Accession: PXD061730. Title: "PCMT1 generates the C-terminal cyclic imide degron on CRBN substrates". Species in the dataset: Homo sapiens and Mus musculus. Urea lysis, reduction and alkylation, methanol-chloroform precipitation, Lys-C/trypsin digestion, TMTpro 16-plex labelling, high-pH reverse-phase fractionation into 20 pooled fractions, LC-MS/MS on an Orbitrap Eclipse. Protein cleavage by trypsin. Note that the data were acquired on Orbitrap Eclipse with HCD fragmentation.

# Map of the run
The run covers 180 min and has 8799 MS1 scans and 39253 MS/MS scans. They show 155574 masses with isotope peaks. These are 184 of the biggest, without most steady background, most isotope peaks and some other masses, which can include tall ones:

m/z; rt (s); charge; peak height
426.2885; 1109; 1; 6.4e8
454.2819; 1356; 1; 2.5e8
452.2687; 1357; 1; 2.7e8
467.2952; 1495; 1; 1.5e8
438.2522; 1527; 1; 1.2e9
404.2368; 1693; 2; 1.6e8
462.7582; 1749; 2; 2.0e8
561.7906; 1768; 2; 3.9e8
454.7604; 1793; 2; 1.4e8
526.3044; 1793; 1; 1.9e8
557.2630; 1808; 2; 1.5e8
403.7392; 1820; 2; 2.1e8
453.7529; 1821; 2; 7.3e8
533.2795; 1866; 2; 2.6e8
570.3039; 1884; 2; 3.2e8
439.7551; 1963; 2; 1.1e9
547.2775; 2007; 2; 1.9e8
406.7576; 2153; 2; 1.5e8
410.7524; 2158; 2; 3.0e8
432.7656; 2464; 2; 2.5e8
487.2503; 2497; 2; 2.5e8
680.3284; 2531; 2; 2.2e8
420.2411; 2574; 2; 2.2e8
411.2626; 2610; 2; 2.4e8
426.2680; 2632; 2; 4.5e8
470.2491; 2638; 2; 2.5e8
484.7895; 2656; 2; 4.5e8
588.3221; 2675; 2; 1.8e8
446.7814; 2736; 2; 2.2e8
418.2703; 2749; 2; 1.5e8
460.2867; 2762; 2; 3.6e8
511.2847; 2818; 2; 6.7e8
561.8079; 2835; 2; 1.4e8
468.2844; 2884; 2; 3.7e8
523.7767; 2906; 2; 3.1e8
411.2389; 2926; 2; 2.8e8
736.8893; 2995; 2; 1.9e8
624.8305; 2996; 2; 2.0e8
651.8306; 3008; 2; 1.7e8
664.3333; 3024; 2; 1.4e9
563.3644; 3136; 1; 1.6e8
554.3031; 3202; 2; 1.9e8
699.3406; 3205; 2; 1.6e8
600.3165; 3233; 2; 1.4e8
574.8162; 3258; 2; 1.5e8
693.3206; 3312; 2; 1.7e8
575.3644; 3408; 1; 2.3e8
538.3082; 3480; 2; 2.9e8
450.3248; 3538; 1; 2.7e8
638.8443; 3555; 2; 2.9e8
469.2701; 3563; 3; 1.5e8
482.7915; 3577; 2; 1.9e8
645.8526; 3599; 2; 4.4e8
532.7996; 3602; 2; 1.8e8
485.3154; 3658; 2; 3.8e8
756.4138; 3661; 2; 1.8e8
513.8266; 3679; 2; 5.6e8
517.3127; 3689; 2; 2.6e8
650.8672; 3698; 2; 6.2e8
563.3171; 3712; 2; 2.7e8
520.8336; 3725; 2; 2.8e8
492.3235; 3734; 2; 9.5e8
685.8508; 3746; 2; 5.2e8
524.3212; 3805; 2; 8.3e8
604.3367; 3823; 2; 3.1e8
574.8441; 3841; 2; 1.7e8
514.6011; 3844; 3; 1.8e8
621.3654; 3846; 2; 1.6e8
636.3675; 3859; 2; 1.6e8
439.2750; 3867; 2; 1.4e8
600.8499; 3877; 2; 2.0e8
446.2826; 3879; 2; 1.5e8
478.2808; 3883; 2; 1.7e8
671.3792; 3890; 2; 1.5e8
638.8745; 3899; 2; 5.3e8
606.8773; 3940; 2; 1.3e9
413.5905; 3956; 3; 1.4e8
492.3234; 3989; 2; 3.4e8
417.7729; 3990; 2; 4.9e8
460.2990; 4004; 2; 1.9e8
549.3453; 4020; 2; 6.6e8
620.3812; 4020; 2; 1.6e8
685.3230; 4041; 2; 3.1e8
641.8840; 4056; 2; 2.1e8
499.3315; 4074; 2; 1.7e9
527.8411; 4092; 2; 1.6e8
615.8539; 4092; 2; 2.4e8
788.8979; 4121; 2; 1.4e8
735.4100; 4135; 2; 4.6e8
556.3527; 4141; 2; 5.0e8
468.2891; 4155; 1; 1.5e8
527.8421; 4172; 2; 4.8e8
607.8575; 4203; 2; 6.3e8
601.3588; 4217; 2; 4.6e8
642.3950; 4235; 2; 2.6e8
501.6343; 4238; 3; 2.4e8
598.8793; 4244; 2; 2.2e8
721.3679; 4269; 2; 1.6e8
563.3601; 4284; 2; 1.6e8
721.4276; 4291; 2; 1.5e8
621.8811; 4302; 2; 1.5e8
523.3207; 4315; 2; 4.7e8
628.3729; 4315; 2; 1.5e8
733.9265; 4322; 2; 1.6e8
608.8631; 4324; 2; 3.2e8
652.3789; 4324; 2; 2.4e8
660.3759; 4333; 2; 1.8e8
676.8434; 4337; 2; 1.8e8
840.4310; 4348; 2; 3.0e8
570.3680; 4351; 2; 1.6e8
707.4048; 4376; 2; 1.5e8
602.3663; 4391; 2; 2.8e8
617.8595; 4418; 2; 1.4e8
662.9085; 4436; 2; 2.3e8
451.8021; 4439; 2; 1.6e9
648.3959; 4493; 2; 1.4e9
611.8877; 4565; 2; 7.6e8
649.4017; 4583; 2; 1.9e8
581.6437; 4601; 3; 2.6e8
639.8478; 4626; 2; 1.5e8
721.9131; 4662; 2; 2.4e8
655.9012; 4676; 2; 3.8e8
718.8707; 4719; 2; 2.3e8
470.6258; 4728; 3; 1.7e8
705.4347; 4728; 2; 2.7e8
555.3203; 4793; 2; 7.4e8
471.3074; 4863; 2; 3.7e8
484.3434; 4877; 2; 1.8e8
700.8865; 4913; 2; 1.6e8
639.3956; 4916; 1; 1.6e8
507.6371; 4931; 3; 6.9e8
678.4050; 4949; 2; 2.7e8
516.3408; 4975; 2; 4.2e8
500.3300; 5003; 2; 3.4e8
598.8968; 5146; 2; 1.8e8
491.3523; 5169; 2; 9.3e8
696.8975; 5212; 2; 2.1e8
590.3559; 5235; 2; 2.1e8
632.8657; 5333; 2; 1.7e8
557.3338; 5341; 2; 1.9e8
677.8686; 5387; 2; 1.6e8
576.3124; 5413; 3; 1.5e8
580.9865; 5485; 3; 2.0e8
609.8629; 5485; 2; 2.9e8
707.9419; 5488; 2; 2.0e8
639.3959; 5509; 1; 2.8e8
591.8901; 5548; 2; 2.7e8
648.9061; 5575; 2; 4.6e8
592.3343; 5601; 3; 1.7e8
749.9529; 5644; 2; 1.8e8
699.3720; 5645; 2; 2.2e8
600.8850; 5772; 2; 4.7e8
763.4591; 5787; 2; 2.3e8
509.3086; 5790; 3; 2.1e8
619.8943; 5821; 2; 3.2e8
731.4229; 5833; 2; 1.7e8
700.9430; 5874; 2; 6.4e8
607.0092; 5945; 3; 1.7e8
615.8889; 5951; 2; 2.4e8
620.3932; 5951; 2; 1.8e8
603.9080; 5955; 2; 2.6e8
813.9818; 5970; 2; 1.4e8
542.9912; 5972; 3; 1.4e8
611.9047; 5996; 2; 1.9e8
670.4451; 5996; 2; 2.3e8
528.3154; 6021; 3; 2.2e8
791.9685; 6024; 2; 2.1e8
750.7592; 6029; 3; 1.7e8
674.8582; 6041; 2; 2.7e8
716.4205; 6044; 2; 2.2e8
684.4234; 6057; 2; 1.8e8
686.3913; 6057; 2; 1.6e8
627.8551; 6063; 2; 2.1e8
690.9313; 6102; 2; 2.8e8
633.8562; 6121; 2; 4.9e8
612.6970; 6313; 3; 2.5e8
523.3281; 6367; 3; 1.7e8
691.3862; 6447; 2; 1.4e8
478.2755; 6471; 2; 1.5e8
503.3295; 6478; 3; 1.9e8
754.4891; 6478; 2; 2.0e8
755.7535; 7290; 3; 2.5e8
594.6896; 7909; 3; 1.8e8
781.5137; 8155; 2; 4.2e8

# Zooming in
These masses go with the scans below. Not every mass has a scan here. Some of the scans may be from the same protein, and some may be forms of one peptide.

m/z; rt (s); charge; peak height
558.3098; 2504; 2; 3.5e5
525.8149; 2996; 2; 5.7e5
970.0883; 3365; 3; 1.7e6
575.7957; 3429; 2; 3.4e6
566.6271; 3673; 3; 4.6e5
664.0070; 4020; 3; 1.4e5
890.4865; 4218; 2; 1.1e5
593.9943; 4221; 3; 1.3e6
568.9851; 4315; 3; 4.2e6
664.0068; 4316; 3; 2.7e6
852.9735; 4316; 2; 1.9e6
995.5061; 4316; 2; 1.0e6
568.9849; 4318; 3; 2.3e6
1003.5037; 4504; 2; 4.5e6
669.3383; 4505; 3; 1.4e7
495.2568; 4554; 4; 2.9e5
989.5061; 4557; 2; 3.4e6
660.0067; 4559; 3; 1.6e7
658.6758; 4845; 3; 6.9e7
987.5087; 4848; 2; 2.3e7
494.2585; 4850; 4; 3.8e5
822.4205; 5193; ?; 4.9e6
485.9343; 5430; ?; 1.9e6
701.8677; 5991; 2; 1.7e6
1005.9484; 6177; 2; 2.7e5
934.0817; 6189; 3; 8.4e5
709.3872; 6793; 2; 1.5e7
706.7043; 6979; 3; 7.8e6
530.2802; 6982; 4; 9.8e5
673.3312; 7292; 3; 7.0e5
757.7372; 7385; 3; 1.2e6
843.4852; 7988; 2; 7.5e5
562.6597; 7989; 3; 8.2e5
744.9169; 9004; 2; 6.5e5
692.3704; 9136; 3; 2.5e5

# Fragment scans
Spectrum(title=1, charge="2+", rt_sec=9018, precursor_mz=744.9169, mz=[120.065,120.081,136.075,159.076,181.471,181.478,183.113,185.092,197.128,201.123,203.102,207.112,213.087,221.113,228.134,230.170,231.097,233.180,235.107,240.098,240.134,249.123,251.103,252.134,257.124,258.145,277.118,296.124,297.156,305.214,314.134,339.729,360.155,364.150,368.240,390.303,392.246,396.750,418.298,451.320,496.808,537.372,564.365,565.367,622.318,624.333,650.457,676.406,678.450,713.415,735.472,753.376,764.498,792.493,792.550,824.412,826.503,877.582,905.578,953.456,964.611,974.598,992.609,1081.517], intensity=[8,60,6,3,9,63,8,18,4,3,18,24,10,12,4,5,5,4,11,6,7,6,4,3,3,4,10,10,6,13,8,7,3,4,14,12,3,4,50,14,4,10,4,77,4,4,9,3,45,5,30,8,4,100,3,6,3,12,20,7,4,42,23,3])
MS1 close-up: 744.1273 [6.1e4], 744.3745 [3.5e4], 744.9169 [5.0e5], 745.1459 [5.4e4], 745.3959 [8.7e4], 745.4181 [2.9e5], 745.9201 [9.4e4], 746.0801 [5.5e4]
Ions assigned:
y1 120.065
y2 221.113
b1 418.298
b2 565.367
b3 678.450
b4 735.472
b5 792.493
b6 905.578
b7 992.609
y2-H2O 203.102
b7-H2O 974.598
a1 390.303
a2 537.372
a3 650.457
a5 764.498
a6 877.582
a7 964.611
int(LS-H2O) 183.113
int(LS) 201.123
int(SF-CO) 207.112
int(ET-H2O) 213.087
int(IGG) 228.134
int(ET) 231.097
int(SF) 235.107
int(GLS-H2O) 240.134
int(FE-CO) 249.123
int(GLS) 258.145
int(FE) 277.118
int(SFE) 364.150
imm(F) 120.081
cleaved tag 305.214
Putative IDs:
  [TMTpro]-LFIGGLSFETT | 0.99

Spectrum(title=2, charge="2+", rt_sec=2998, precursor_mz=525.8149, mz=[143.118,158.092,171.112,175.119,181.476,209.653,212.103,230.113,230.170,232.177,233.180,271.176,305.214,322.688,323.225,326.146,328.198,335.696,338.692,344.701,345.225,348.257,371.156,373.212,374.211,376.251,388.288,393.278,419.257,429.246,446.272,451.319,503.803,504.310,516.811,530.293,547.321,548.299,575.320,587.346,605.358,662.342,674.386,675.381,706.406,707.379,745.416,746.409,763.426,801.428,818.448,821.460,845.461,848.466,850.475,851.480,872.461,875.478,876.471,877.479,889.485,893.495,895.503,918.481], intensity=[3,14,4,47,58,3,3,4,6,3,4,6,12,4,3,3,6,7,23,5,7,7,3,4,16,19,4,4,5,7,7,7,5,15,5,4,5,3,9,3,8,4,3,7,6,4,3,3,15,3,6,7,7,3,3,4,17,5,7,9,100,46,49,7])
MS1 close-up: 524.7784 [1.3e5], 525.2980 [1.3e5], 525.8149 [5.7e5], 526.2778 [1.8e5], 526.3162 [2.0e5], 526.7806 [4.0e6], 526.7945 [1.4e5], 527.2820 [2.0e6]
Ions assigned:
y1 175.119
y3 345.225
y4 446.272
y5 547.321
y6 675.381
b1 376.251
b2 504.310
b3 605.358
b4 706.406
b5 763.426
y1-NH3 158.092
y2-NH3 271.176
y3-NH3 328.198
y4-NH3 429.246
y5-NH3 530.293
b3-H2O 587.346
b5-H2O 745.416
a1 348.257
precursor-H2O(2+) 516.811
cleaved tag 305.214
Putative IDs:
  [TMTpro]-AQTTGLR | 0.99

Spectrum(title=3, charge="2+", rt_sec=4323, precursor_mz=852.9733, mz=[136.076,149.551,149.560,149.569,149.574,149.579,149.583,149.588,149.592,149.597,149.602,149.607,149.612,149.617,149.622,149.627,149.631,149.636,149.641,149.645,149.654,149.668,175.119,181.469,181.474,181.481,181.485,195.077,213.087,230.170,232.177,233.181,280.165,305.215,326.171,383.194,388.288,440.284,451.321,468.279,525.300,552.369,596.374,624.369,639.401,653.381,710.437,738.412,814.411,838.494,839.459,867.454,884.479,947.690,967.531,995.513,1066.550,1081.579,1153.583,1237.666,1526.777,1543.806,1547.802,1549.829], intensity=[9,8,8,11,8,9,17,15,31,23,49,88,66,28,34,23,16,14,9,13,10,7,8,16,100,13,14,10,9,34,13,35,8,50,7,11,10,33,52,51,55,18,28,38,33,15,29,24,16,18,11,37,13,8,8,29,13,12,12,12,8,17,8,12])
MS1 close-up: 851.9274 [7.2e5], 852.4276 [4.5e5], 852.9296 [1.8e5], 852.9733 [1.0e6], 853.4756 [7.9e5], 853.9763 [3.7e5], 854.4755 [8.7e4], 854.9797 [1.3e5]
Ions assigned:
y1 451.321
y2 552.369
y3 639.401
y4 710.437
y5 838.494
y6 967.531
y7 1081.579
y9 1237.666
b1 468.279
b2 525.300
b3 624.369
b4 738.412
b5 867.454
b6 995.513
b7 1066.550
b8 1153.583
a1 440.284
a3 596.374
a5 839.459
imm(Y) 136.076
cleaved tag 305.215
Putative IDs:
  [TMTpro]-YGVNEQASTK[TMTpro] | 0.99

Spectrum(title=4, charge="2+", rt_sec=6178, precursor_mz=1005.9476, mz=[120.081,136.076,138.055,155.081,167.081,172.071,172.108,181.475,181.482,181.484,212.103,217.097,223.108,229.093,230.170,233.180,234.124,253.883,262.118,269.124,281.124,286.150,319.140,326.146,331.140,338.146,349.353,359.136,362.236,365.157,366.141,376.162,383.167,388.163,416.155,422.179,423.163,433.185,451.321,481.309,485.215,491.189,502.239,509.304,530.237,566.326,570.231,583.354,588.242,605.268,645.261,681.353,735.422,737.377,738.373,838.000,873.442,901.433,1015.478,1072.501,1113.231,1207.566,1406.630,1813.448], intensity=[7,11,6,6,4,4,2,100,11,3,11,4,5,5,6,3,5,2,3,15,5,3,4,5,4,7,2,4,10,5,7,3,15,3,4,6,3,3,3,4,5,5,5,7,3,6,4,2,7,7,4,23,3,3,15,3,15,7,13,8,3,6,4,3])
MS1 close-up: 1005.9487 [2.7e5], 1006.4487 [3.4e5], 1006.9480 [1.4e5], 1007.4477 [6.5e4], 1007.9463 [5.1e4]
Ions assigned:
y2 223.108
y7 605.268
b1 362.236
b2 509.304
b3 566.326
b4 681.353
b5 738.373
b6 901.433
b7 1015.478
b8 1072.501
b12 1406.630
y3-H2O 319.140
y4-H2O 376.162
y6-NH3 491.189
y7-NH3 588.242
y8-NH3 645.261
a2 481.309
a6 873.442
int(GGG) 172.071
int(GGP) 212.103
int(GGN) 229.093
int(GGGP) 269.124
int(PGGGN) 383.167
int(PGGGNF) 530.237
imm(F) 120.081
imm(Y) 136.076
Putative IDs:
  [TMTpro]-GFGDGYNGYGGGPGGGNFG | 0.99

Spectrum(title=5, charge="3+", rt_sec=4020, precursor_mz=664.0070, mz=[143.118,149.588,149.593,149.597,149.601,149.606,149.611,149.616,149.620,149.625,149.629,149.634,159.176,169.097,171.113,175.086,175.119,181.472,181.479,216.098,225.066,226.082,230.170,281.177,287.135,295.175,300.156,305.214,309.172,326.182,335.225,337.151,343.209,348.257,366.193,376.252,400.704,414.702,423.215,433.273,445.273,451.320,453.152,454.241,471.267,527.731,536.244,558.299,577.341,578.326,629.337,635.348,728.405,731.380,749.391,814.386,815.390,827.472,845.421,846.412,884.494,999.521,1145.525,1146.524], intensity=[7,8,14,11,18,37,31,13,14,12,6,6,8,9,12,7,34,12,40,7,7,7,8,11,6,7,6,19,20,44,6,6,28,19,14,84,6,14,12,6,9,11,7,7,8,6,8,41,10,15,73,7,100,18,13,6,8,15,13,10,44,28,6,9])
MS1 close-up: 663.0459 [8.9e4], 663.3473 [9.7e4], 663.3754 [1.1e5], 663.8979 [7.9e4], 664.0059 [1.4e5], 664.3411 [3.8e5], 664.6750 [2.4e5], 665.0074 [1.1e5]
Ions assigned:
y1 175.119
y3 343.209
y4 471.267
y5 558.299
y6 629.337
y7 728.405
y8 827.472
y9 884.494
y10 999.521
b1 376.252
b2 578.326
b3 635.348
b4 749.391
y3-NH3 326.182
y4-NH3 454.241
b4-H2O 731.380
b5-H2O 845.421
b5-NH3 846.412
b8-H2O 1145.525
b8-NH3 1146.524
a1 348.257
int(VA-CO) 143.118
int(PA) 169.097
int(VA) 171.113
int(SQ) 216.098
int(ASQ) 287.135
cleaved tag 305.214
Putative IDs:
  [TMTpro]-AW[Oxidation]GNNQDGVVASQPAR | 0.90

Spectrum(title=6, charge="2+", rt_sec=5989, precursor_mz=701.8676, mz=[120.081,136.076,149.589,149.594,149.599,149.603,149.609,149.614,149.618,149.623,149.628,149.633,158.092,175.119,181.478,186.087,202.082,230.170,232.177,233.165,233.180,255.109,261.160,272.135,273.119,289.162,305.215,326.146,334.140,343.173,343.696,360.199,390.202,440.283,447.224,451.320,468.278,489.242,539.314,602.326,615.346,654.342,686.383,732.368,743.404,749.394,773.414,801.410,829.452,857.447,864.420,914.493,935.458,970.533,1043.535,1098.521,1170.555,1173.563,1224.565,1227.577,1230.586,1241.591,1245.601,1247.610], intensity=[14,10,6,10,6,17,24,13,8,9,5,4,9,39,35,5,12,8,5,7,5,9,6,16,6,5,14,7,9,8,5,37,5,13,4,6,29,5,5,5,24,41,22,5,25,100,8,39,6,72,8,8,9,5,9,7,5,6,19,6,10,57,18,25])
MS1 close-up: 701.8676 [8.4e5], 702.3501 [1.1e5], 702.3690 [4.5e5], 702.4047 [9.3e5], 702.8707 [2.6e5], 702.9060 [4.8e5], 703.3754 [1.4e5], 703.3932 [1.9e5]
Ions assigned:
y1 175.119
y2 289.162
y3 360.199
y4 489.242
y5 602.326
y6 749.394
y7 864.420
y8 935.458
b1 468.278
b2 539.314
b3 654.342
b4 801.410
b5 914.493
b6 1043.535
y1-NH3 158.092
y2-NH3 272.135
y3-NH3 343.173
y6-NH3 732.368
a1 440.283
a4 773.414
int(AN) 186.087
int(FI-CO) 233.165
int(FI) 261.160
int(ADF) 334.140
int(FIE) 390.202
int(ADFI) 447.224
imm(F) 120.081
imm(Y) 136.076
cleaved tag 305.215
Putative IDs:
  [TMTpro]-YADFIEANR | 0.99

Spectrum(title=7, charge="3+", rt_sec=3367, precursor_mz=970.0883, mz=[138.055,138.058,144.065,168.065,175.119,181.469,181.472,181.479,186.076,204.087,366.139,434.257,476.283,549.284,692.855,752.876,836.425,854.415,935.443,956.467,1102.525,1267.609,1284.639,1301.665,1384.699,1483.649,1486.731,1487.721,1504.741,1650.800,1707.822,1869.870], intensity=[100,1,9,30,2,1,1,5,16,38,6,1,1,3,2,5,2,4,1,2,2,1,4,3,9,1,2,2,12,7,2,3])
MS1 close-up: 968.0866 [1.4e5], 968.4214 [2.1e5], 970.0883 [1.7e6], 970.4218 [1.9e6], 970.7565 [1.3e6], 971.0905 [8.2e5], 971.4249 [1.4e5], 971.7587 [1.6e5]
Ions assigned:
y1 175.119
y4 476.283
b1 434.257
b2 549.284
HexNAc fragment oxonium 138.055
HexNAc fragment oxonium 144.065
HexNAc-2H2O oxonium 168.065
HexNAc-H2O oxonium 186.076
HexNAc oxonium 204.087
HexHexNAc oxonium 366.139
Y1(2+) 752.876
Y2(2+) 854.415
Y3(2+) 935.443
Y0 1301.665
Y1 1504.741
Y1+Fuc 1650.800
Y2 1707.822
Y3 1869.870
Putative IDs:
  [TMTpro]-EDYN[Glycan:HexNAc4Hex4Fuc1]STLR | 0.90

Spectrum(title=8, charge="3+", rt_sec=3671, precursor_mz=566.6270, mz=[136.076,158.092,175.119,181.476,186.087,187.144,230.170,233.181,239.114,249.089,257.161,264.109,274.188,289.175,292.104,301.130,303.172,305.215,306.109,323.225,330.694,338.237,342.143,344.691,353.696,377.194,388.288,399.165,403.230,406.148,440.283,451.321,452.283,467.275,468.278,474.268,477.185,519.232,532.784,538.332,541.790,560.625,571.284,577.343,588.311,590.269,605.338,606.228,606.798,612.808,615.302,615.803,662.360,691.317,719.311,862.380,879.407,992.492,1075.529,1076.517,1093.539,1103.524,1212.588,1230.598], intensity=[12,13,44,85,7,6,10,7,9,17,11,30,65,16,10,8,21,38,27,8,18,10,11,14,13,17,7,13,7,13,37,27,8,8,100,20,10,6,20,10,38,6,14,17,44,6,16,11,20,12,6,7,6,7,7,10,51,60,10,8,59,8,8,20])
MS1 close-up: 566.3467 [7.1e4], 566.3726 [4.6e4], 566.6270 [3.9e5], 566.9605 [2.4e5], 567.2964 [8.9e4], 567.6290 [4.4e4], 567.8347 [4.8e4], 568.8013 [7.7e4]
Ions assigned:
y1 175.119
y2 274.188
y3 403.230
y4 474.268
y5 571.284
y8 879.407
y9 992.492
y10 1093.539
y11 1230.598
y11(2+) 615.803
b1 468.278
b2 605.338
b2(2+) 303.172
b3(2+) 353.696
b8(2+) 612.808
y1-NH3 158.092
y2-NH3 257.161
y6-NH3 691.317
y8-NH3 862.380
y10-H2O 1075.529
y10-NH3 1076.517
y11-H2O 1212.588
y11-H2O(2+) 606.798
b3-H2O(2+) 344.691
a1 440.283
a2 577.343
precursor-H2O(3+) 560.625
int(HT) 239.114
int(GHN[Ammonia-loss]) 292.104
int(NGHN[Ammonia-loss]) 406.148
imm(Y) 136.076
cleaved tag 305.215
Putative IDs:
  [TMTpro]-YHTINGHN[Ammonia-loss]AEVR | 0.65
  [TMTpro]-YHTIN[Ammonia-loss]GHNAEVR | 0.10
  other | 0.25
Localization is not certain.

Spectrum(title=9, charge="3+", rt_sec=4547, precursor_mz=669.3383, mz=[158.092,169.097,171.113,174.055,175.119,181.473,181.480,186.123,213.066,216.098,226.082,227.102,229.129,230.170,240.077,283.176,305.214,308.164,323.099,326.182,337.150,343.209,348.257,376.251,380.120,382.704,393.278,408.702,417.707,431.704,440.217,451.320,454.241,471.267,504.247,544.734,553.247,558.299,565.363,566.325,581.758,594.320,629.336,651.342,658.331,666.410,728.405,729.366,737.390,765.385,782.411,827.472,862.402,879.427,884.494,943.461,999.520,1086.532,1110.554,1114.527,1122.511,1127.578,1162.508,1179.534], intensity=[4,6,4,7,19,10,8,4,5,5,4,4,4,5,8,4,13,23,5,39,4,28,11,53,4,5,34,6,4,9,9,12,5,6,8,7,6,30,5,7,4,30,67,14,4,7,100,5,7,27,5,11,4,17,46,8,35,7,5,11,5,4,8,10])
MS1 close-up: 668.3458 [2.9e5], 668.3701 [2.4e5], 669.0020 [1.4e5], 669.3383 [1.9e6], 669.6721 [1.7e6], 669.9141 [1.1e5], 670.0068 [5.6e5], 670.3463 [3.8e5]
Against scan 5, the neutral mass is about 15.99 Da heavier. Shared peaks include that scan's y3, y4, y5, y6, y7, y8, y9 and y10. Shifted by that mass: scan 5's b2 to 594.320, b3 to 651.342, b4 to 765.385.
Ions assigned:
y1 175.119
y3 343.209
y4 471.267
y5 558.299
y6 629.336
y7 728.405
y8 827.472
y9 884.494
y10 999.520
y11 1127.578
b1 376.251
b2 594.320
b3 651.342
b4 765.385
b5 879.427
b7 1122.511
b8 1179.534
y1-NH3 158.092
y2-NH3 229.129
y3-NH3 326.182
y4-NH3 454.241
y11-NH3 1110.554
b5-NH3 862.402
b8-NH3 1162.508
a1 348.257
a2 566.325
a4 737.390
int(PA) 169.097
int(VA) 171.113
int(SQ) 216.098
cleaved tag 305.214
Putative IDs:
  [TMTpro]-AW[Dioxidation]GNNQDGVVASQPAR | 0.90

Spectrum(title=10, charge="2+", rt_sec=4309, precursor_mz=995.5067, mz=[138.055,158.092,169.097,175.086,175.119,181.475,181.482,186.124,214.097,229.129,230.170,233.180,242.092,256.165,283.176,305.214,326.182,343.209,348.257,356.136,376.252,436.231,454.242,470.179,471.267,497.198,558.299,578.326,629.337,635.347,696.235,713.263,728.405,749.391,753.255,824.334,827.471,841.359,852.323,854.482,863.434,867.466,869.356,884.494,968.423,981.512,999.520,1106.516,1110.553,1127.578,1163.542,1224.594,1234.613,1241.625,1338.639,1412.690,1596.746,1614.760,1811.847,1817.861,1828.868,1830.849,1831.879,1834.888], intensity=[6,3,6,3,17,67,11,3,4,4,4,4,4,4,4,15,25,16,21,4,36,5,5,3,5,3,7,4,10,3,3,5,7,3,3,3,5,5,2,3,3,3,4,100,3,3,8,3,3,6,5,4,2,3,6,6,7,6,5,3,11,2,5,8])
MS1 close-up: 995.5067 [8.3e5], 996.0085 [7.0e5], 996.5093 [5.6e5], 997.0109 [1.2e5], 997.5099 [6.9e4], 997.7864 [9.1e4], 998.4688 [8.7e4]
The same neutral mass as scan 5, at another charge, but 5 min later. Recurring here: scan 5's y3, y4, y5, y6, y7, y8, y9 and y10.
Ions assigned:
y1 175.119
y3 343.209
y4 471.267
y5 558.299
y6 629.337
y7 728.405
y8 827.471
y9 884.494
y10 999.520
y11 1127.578
y12 1241.625
y14 1412.690
y15 1614.760
b1 376.252
b2 578.326
b3 635.347
b4 749.391
b5 863.434
b7 1106.516
b8 1163.542
y1-NH3 158.092
y2-NH3 229.129
y3-NH3 326.182
y4-NH3 454.242
y9-NH3 867.466
y10-H2O 981.512
y11-NH3 1110.553
y12-NH3 1224.594
y13-NH3 1338.639
y15-H2O 1596.746
a1 348.257
int(PA) 169.097
int(GVV) 256.165
cleaved tag 305.214
Putative IDs:
  [TMTpro]-AW[Oxidation]GNNQDGVVASQPAR | 0.90

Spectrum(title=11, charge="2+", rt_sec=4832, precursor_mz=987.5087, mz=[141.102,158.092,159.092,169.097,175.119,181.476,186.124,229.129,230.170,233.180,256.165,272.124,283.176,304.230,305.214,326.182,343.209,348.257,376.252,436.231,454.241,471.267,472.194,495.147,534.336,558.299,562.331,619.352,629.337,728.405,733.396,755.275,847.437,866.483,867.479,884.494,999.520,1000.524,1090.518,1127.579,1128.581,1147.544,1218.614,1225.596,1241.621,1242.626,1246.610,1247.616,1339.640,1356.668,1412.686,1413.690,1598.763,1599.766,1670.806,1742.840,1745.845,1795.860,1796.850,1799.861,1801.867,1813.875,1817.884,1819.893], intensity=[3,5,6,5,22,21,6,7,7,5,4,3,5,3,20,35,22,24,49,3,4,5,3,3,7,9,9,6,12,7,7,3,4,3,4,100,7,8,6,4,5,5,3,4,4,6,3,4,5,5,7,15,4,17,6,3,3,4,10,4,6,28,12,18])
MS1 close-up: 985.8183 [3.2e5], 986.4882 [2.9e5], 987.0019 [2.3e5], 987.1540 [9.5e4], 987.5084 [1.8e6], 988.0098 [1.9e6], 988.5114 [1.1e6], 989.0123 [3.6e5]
Against scan 10, the neutral mass is about 16.00 Da lighter. Shared peaks include that scan's y5, y6, y7, y9, y10, y11, y12 and y14. Shifted by that mass: scan 10's b2 to 562.331, b3 to 619.352, b4 to 733.396, b5 to 847.437, b7 to 1090.518.
Ions assigned:
y1 175.119
y3 343.209
y4 471.267
y5 558.299
y6 629.337
y7 728.405
y9 884.494
y10 999.520
y11 1127.579
y12 1241.621
y14 1412.686
y15 1598.763
b1 376.252
b2 562.331
b3 619.352
b4 733.396
b5 847.437
b7 1090.518
b8 1147.544
b9 1246.610
y1-NH3 158.092
y2-NH3 229.129
y3-NH3 326.182
y4-NH3 454.241
y9-H2O 866.483
a1 348.257
a2 534.336
a9 1218.614
int(PA-CO) 141.102
int(PA) 169.097
int(GVV) 256.165
int(DGV) 272.124
int(WGNN) 472.194
imm(W) 159.092
cleaved tag 305.214
y9-H2O iso1 867.479
y10 iso1 1000.524
b9 iso1 1247.616
Putative IDs:
  [TMTpro]-AWGNNQDGVVASQPAR | 0.99

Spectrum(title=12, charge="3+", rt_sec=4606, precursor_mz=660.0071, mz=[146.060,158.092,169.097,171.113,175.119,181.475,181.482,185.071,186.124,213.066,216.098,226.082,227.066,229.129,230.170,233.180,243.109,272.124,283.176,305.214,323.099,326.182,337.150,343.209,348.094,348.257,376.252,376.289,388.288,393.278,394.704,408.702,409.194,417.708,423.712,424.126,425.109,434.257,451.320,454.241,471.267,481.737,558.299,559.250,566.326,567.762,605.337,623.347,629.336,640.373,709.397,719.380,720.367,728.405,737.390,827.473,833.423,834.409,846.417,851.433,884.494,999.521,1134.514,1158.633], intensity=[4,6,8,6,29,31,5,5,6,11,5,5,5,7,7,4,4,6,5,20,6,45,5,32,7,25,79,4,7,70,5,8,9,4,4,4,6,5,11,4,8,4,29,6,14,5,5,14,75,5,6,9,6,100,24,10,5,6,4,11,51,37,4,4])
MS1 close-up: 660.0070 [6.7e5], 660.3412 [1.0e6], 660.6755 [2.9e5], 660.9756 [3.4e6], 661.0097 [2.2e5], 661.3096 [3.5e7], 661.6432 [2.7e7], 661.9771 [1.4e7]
Against scan 11, the neutral mass is about 4.00 Da heavier. The peaks in common include that scan's y1, y3, y4, y5, y6, y7, y9 and y10. Shifted by that mass: scan 11's b2 to 566.326, b3 to 623.347, b4 to 737.390, b5 to 851.433.
Ions assigned:
y1 175.119
y3 343.209
y4 471.267
y5 558.299
y6 629.336
y7 728.405
y8 827.473
y9 884.494
y10 999.521
b1 376.252
b2 566.326
b3 623.347
b4 737.390
b5 851.433
y1-NH3 158.092
y2-NH3 229.129
y3-NH3 326.182
y4-NH3 454.241
b3-H2O 605.337
b4-H2O 719.380
b4-NH3 720.367
b5-H2O 833.423
b5-NH3 834.409
b8-NH3 1134.514
a1 348.257
a4 709.397
int(PA) 169.097
int(VA) 171.113
int(SQ) 216.098
int(NQ) 243.109
int(DGV) 272.124
cleaved tag 305.214
Putative IDs:
  [TMTpro]-AW[Trp->Kynurenin]GNNQDGVVASQPAR | 0.90

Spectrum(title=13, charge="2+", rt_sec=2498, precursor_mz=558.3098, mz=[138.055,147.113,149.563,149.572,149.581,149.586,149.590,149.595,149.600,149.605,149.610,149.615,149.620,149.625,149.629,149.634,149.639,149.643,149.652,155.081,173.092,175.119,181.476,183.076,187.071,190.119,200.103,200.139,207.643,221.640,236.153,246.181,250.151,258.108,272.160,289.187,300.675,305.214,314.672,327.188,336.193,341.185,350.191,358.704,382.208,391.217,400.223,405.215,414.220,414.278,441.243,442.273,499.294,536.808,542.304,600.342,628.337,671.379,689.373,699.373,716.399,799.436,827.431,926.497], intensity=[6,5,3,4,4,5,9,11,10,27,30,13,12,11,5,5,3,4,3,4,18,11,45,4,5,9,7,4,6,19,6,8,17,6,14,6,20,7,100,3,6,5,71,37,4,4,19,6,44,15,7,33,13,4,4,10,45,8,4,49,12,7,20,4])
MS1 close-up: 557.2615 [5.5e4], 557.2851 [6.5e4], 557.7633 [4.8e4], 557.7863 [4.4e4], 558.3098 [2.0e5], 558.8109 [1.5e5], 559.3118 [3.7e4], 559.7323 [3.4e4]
Ions assigned: no ion series assigned
Putative IDs: none found

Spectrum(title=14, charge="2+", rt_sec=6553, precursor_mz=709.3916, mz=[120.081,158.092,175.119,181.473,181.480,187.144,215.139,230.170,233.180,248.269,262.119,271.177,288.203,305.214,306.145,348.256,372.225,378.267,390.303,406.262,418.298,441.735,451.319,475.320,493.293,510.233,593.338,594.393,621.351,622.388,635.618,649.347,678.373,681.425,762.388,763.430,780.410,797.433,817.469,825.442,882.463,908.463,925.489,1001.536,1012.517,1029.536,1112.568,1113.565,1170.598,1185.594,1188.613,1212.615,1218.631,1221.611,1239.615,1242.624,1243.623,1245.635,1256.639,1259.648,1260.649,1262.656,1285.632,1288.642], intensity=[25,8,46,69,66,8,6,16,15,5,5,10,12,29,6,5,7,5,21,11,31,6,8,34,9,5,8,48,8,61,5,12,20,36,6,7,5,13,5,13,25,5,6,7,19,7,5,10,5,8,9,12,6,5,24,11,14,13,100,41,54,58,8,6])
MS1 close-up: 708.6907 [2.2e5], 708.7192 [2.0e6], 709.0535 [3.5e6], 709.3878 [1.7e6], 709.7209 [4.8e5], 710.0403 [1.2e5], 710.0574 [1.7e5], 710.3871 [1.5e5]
Ions assigned:
y1 175.119
y2 288.203
y5 593.338
y7 797.433
y8 925.489
y9 1012.517
b1 406.262
b2 493.293
b3 621.351
b4 678.373
b5 825.442
b6 882.463
b7 1029.536
y1-NH3 158.092
y2-NH3 271.177
y3-NH3 372.225
y7-NH3 780.410
y8-NH3 908.463
b8-H2O 1112.568
a1 378.267
a7 1001.536
int(GFG) 262.119
int(GFT) 306.145
imm(F) 120.081
cleaved tag 305.214
Putative IDs:
  [TMTpro]-TSQGFGFTLR | 0.99

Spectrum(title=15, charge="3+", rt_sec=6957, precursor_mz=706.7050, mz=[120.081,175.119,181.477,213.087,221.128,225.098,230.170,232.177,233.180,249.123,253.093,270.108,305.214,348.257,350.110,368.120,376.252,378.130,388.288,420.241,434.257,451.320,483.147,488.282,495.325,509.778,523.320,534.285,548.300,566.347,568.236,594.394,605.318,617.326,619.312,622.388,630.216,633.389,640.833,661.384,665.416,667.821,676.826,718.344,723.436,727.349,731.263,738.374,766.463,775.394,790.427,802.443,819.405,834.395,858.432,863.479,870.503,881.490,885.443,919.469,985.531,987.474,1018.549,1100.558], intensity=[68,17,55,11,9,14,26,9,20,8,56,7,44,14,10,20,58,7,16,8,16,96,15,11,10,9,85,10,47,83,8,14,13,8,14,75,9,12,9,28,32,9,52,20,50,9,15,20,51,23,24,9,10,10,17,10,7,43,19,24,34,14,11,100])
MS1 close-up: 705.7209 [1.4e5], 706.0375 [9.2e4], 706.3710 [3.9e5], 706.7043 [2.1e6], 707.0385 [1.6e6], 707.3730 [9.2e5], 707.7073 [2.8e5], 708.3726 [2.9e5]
Ions assigned:
y1 451.320
y2 566.347
y3 665.416
y4 766.463
y5 881.490
y6 1018.549
y6(2+) 509.778
b1 376.252
b2 523.320
b3 622.388
b4 723.436
b5 870.503
b6 985.531
b7 1100.558
b8(2+) 619.312
b9(2+) 676.826
b10(2+) 727.349
b12(2+) 834.395
y5-H2O 863.479
b9-H2O(2+) 667.821
b10-H2O(2+) 718.344
a1 348.257
a2 495.325
a3 594.394
int(TF-CO) 221.128
int(DH-CO) 225.098
int(TF) 249.123
int(DH) 253.093
int(DDH) 368.120
int(FDD) 378.130
int(DDHD) 483.147
imm(F) 120.081
cleaved tag 305.214
Putative IDs:
  [TMTpro]-AFVTFDDHDTVDK[TMTpro] | 0.99

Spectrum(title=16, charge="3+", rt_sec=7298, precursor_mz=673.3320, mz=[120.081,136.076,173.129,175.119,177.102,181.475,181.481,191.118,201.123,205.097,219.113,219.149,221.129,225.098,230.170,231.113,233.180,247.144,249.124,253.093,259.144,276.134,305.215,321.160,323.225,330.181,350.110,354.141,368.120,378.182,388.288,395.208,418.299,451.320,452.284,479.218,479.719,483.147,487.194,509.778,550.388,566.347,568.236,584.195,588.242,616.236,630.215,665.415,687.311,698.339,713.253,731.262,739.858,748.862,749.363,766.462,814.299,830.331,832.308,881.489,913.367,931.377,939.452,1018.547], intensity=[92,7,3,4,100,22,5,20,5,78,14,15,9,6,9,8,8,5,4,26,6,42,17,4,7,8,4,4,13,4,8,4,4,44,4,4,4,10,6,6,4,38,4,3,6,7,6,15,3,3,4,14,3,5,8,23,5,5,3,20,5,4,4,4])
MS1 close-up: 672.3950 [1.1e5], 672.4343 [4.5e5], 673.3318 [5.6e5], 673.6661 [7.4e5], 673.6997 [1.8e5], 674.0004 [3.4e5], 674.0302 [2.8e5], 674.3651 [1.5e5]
Compared with scan 15, the neutral mass is about 100.12 Da lighter. Shared peaks include that scan's y1, y2, y3, y4, y5, y6 and y6(2+). Shifted by that mass: scan 15's b1 to 276.134 (b3 here).
Ions assigned:
y1 451.320
y2 566.347
y3 665.415
y4 766.462
y5 881.489
y6 1018.547
y6(2+) 509.778
y9(2+) 698.339
y10(2+) 748.862
b2 205.097
b3 276.134
y10-H2O(2+) 739.858
a2 177.102
int(VT-CO) 173.129
int(FA-CO) 191.118
int(VT) 201.123
int(FA) 219.113
int(FV-CO) 219.149
int(TF-CO) 221.129
int(DH-CO) 225.098
int(TF-H2O) 231.113
int(FV) 247.144
int(TF) 249.124
int(DH) 253.093
int(HDT) 354.141
int(DDH) 368.120
int(DDHD) 483.147
imm(F) 120.081
cleaved tag 305.215
y10(2+) iso1 749.363
Putative IDs:
  GFAFVTFDDHDTVDK[TMTpro] | 0.99

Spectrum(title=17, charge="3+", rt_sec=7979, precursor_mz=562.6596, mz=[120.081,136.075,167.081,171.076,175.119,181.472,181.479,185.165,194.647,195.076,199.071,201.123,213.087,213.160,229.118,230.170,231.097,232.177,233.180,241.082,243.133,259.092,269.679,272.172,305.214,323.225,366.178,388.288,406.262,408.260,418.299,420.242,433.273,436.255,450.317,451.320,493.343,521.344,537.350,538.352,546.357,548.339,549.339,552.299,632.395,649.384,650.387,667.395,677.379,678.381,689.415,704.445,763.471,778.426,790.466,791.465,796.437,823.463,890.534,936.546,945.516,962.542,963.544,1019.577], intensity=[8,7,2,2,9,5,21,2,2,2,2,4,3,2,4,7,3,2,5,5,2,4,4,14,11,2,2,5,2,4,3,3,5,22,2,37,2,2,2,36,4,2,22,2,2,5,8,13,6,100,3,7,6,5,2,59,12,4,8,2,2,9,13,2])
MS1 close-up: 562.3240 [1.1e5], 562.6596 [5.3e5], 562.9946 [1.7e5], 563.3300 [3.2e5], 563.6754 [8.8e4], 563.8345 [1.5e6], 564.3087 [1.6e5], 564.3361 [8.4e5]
Ions assigned:
y1 451.320
y2 538.352
y2(2+) 269.679
y3 667.395
y4 796.437
b1 436.255
b2 549.339
b3 678.381
b4 791.465
b5 890.534
b6 1019.577
y3-H2O 649.384
y4-H2O 778.426
a1 408.260
a2 521.344
a3 650.387
a4 763.471
int(LV-CO) 185.165
int(VE-CO) 201.123
int(LV) 213.160
int(VE) 229.118
int(EE-CO) 231.097
int(EE-H2O) 241.082
int(LQ[Deamidated]) 243.133
int(EE) 259.092
cleaved tag 305.214
Putative IDs:
  [TMTpro]-MLQ[Deamidated]LVEESK[TMTpro] | 0.99

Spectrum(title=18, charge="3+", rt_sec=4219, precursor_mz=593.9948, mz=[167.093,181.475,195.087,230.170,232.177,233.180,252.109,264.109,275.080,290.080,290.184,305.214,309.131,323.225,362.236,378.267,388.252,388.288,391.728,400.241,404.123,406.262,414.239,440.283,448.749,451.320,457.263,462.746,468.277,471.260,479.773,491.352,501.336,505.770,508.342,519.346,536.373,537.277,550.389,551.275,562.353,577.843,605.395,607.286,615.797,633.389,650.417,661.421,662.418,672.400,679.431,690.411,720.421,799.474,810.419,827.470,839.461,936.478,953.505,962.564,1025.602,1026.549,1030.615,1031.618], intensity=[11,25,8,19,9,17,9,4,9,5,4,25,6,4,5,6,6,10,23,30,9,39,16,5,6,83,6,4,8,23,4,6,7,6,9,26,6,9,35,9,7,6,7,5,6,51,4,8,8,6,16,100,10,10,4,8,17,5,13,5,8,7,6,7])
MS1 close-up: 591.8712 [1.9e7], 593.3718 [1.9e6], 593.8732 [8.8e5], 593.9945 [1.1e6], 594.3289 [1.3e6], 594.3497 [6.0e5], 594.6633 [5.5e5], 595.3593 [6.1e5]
Ions assigned:
y1 451.320
y2 550.389
y3 679.431
y4 839.461
y5 953.505
b1 406.262
b2 519.346
b3 633.389
b4 690.411
b5 827.470
b5(2+) 414.239
b6(2+) 471.260
b7(2+) 551.275
b8(2+) 615.797
y3-H2O 661.421
y5-NH3 936.478
y6-NH3(2+) 537.277
b2-H2O 501.336
b4-H2O 672.400
b6-NH3(2+) 462.746
b8-NH3(2+) 607.286
a1 378.267
a2 491.352
a3 605.395
a4 662.418
a5 799.474
int(GH-CO) 167.093
int(GH) 195.087
int(HN) 252.109
int(NC[Carbamidomethyl]) 275.080
int(C[Carbamidomethyl]E) 290.080
int(NGH) 309.131
int(NC[Carbamidomethyl]E) 404.123
cleaved tag 305.214
Putative IDs:
  [TMTpro]-TINGHNC[Carbamidomethyl]EVK[TMTpro] | 0.99

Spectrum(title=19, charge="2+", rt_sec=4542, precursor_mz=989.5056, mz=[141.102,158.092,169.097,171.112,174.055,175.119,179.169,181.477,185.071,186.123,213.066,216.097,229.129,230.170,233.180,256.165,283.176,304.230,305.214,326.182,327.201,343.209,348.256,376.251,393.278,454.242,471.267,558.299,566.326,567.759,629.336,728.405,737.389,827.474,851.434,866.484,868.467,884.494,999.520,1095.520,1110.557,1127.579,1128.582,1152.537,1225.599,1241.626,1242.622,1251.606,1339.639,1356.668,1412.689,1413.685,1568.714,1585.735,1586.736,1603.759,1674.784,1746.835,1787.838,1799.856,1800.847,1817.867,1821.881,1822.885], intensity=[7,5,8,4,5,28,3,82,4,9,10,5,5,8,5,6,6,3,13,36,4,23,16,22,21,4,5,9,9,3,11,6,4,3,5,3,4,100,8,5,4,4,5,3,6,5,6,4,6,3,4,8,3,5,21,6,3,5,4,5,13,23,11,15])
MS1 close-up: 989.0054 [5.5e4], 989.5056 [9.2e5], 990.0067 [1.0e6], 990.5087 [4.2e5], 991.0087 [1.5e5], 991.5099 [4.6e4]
Same neutral mass as scan 12, at another charge. Recurring here: that scan's y3, y4, y5, y6, y7, y8, y9 and y10.
Ions assigned:
y1 175.119
y3 343.209
y4 471.267
y5 558.299
y6 629.336
y7 728.405
y8 827.474
y9 884.494
y10 999.520
y11 1127.579
y12 1241.626
y14 1412.689
b1 376.251
b2 566.326
b4 737.389
b5 851.434
y1-NH3 158.092
y2-NH3 229.129
y3-NH3 326.182
y4-NH3 454.242
y9-H2O 866.484
y11-NH3 1110.557
y15-NH3 1585.735
a1 348.256
int(PA-CO) 141.102
int(PA) 169.097
int(VA) 171.112
int(SQ) 216.097
int(GVV) 256.165
int(GVVA) 327.201
cleaved tag 305.214
y11 iso1 1128.582
y12 iso1 1242.622
Putative IDs:
  [TMTpro]-AW[Trp->Kynurenin]GNNQDGVVASQPAR | 0.90

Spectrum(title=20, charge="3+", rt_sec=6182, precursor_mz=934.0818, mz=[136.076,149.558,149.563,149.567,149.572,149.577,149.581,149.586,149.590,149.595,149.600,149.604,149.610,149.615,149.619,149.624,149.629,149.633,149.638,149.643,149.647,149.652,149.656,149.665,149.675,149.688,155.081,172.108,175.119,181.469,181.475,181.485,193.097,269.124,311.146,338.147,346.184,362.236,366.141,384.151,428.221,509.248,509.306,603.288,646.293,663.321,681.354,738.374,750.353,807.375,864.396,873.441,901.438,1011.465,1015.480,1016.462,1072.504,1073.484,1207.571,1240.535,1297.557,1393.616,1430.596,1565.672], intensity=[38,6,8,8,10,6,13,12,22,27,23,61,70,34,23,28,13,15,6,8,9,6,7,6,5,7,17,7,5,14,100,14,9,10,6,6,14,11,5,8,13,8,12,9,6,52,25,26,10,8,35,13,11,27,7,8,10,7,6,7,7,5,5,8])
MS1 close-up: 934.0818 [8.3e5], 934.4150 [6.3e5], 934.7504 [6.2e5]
Relative to scan 4, this peptide measures about 789.34 Da heavier. The peaks in common include that scan's b1, b2, b4, b5, b6, b7 and b8.
Ions assigned:
y1 175.119
y4 346.184
y5 509.248
y7 663.321
y8 750.353
y9 807.375
y10 864.396
y11 1011.465
y14 1240.535
y15 1297.557
y19 1565.672
b1 362.236
b2 509.306
b4 681.354
b5 738.374
b6 901.438
b7 1015.480
b8 1072.504
y7-NH3 646.293
a6 873.441
int(GGGP) 269.124
int(PGGGN[Deamidated]) 384.151
imm(Y) 136.076
Putative IDs:
  [TMTpro]-GFGDGYNGYGGGPGGGN[Deamidated]FGGSPGYGGGR | 0.95

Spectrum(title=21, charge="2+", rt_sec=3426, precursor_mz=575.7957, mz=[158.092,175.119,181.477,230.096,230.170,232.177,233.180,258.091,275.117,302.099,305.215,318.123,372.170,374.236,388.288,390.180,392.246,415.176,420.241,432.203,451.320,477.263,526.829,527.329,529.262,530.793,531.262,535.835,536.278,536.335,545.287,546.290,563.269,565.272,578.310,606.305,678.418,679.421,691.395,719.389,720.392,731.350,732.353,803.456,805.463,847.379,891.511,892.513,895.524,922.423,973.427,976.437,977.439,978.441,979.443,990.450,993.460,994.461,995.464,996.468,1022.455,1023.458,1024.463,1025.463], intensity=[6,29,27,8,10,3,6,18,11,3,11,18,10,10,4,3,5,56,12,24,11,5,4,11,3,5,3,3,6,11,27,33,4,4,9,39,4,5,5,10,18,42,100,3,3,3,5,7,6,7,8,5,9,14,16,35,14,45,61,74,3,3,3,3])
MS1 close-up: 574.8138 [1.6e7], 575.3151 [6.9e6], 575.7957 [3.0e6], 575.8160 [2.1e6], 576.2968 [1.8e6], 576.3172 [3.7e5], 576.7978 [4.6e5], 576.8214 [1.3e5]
Ions assigned:
y1 175.119
y3 432.203
y4 545.287
y6 731.350
b1 420.241
b2 477.263
b3 606.305
b4 719.389
y1-NH3 158.092
y2-NH3 318.123
y3-NH3 415.176
a1 392.246
a3 578.310
a4 691.395
cleaved tag 305.215
Putative IDs:
  [TMTpro]-DGEIPC[Carbamidomethyl]R | 0.98

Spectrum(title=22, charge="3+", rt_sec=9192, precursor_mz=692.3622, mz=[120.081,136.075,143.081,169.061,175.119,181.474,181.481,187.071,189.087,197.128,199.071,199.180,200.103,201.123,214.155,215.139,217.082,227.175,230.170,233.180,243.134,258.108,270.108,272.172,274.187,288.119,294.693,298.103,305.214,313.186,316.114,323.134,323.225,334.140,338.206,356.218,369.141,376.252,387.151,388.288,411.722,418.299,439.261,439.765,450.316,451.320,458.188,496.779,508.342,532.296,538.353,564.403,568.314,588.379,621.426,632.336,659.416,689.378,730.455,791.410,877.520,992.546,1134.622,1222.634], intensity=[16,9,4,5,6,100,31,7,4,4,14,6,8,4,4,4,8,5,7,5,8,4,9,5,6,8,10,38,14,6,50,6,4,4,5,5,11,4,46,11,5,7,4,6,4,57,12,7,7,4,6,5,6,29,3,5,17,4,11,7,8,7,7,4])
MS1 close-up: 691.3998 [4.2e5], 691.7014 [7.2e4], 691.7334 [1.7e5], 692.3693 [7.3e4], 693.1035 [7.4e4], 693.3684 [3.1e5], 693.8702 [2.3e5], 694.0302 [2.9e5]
Ions assigned:
y1 451.320
y2 588.379
y2(2+) 294.693
y3 659.416
y4 730.455
y5 877.520
y5(2+) 439.261
y6 992.546
y6(2+) 496.779
y7(2+) 532.296
y8 1134.622
y9(2+) 632.336
b2 187.071
b3 316.114
b4 387.151
b5 458.188
b2-H2O 169.061
b3-H2O 298.103
b4-H2O 369.141
a3 288.119
int(AA) 143.081
int(SE-CO) 189.087
int(SE-H2O) 199.071
int(LL-CO) 199.180
int(AQ) 200.103
int(LE-CO) 215.139
int(SE) 217.082
int(LL) 227.175
int(LE) 243.134
int(AAD) 258.108
int(AQL) 313.186
int(ADF) 334.140
int(LLE-H2O) 338.206
int(LLE) 356.218
imm(F) 120.081
cleaved tag 305.214
Putative IDs:
  [Acetyl]-GSEAAQLLEAADFAAHK[TMTpro] | 0.99

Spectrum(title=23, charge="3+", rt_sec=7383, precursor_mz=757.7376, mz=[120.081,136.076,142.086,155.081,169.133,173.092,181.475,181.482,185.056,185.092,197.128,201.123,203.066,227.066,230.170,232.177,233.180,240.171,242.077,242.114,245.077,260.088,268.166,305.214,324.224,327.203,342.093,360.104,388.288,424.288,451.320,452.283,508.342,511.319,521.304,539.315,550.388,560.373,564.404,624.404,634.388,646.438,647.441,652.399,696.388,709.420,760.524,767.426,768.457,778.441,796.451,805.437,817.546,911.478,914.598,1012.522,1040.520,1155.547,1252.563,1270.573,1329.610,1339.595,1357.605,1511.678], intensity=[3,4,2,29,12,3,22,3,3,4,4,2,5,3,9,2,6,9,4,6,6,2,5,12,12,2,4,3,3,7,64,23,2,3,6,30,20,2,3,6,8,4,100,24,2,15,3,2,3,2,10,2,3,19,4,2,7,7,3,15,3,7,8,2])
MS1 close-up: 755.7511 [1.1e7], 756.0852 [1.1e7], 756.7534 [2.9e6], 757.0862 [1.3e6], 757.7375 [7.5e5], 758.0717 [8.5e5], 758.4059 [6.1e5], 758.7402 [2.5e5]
Ions assigned:
y1 451.320
y2 550.388
y3 647.441
y3(2+) 324.224
y4 760.524
y5 817.546
y6 914.598
b1 452.283
b2 539.315
b3 652.399
b4 709.420
b5 796.451
b6 911.478
b7 1040.520
b8 1155.547
b9 1270.573
b10 1357.605
b12 1511.678
b2-H2O 521.304
b3-H2O 634.388
b5-H2O 778.441
b9-H2O 1252.563
b10-H2O 1339.595
a1 424.288
a2 511.319
a3 624.404
a5 768.457
a7 1012.522
a10 1329.610
int(PG) 155.081
int(PV-CO) 169.133
int(SD-H2O) 185.056
int(SP) 185.092
int(PV) 197.128
int(SI) 201.123
int(SD) 203.066
int(DE-H2O) 227.066
int(GSD-H2O) 242.077
int(SPG) 242.114
int(DE) 245.077
int(GSD) 260.088
int(PGL) 268.166
int(DED-H2O) 342.093
int(DED) 360.104
imm(F) 120.081
cleaved tag 305.214
Putative IDs:
  [TMTpro]-FSIGSDEDDSPGLPVK[TMTpro] | 0.99

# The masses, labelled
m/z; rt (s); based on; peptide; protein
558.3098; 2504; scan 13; unlabelled; -
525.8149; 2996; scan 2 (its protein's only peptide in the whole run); [TMTpro]-AQTTGLR; Cradd (rests on one peptide)
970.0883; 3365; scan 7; [TMTpro]-EDYN[Glycan:HexNAc4Hex4Fuc1]STLR; Ig-like domain-containing protein (Q9D8L4) (or a close relative)
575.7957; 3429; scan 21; [TMTpro]-DGEIPC[Carbamidomethyl]R; Dlgap3
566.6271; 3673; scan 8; [TMTpro]-YHTINGHN[Ammonia-loss]AEVR (uncertain); Hnrnpa2b1, if the peptide is right
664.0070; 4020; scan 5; [TMTpro]-AW[Oxidation]GNNQDGVVASQPAR; Snap25
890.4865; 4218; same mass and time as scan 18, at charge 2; [TMTpro]-TINGHNC[Carbamidomethyl]EVK[TMTpro]; Hnrnpa3
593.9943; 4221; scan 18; [TMTpro]-TINGHNC[Carbamidomethyl]EVK[TMTpro]; Hnrnpa3
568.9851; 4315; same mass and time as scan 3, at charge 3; [TMTpro]-YGVNEQASTK[TMTpro]; Arhgap21
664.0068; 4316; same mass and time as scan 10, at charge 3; [TMTpro]-AW[Oxidation]GNNQDGVVASQPAR; Snap25
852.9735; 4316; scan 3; [TMTpro]-YGVNEQASTK[TMTpro]; Arhgap21
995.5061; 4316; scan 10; [TMTpro]-AW[Oxidation]GNNQDGVVASQPAR; Snap25
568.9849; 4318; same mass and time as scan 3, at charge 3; [TMTpro]-YGVNEQASTK[TMTpro]; Arhgap21
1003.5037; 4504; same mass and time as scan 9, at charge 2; [TMTpro]-AW[Dioxidation]GNNQDGVVASQPAR; Snap25
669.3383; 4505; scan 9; [TMTpro]-AW[Dioxidation]GNNQDGVVASQPAR; Snap25
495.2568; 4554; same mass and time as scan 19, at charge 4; [TMTpro]-AW[Trp->Kynurenin]GNNQDGVVASQPAR; Snap25
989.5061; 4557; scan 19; [TMTpro]-AW[Trp->Kynurenin]GNNQDGVVASQPAR; Snap25
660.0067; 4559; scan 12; [TMTpro]-AW[Trp->Kynurenin]GNNQDGVVASQPAR; Snap25
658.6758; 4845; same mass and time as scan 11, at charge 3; [TMTpro]-AWGNNQDGVVASQPAR; Snap25
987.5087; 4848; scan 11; [TMTpro]-AWGNNQDGVVASQPAR; Snap25
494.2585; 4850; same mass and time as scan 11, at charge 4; [TMTpro]-AWGNNQDGVVASQPAR; Snap25
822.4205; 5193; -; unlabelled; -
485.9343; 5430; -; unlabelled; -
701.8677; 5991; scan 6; [TMTpro]-YADFIEANR; Arhgap21
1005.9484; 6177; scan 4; [TMTpro]-GFGDGYNGYGGGPGGGNFG; Hnrnpa2b1
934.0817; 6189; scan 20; [TMTpro]-GFGDGYNGYGGGPGGGN[Deamidated]FGGSPGYGGGR; Hnrnpa2b1
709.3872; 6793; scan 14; [TMTpro]-TSQGFGFTLR; Arhgap21
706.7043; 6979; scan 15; [TMTpro]-AFVTFDDHDTVDK[TMTpro]; Hnrnpa3
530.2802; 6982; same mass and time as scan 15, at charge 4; [TMTpro]-AFVTFDDHDTVDK[TMTpro]; Hnrnpa3
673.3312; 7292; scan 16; GFAFVTFDDHDTVDK[TMTpro]; Hnrnpa3
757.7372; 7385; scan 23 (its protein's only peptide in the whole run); [TMTpro]-FSIGSDEDDSPGLPVK[TMTpro]; Slc4a3 (rests on one peptide)
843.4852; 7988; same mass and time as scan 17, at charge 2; [TMTpro]-MLQ[Deamidated]LVEESK[TMTpro]; Snap25
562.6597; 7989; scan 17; [TMTpro]-MLQ[Deamidated]LVEESK[TMTpro]; Snap25
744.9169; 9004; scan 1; [TMTpro]-LFIGGLSFETT; Hnrnpa2b1 (or a close relative)
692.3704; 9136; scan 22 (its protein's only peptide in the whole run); [Acetyl]-GSEAAQLLEAADFAAHK[TMTpro]; Hddc3 (rests on one peptide)

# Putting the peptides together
- Scans 1, 4 and 20: 3 peptides of Heterogeneous nuclear ribonucleoproteins A2/B1 (Hnrnpa2b1, O88569). These scans cover residues 23-33 and 239-266 of its 353 residues. 1 of the peptides could also come from a close relative. Scan 8 may belong here too.
- Scans 3, 6 and 14: 3 peptides of Rho GTPase-activating protein 21 (Arhgap21, Q6DFV3). These scans cover residues 62-71, 299-308 and 1234-1242 of its 1945 residues.
- Scans 5, 9, 10, 11, 12, 17 and 19: 2 peptides of Synaptosomal-associated protein 25 (Snap25, P60879). These scans cover residues 32-40 and 104-119 of its 206 residues.
- Scans 15, 16 and 18: 3 peptides of Heterogeneous nuclear ribonucleoprotein A3 (Hnrnpa3, Q8BG05). These scans cover residues 168-182 and 190-199 of its 379 residues.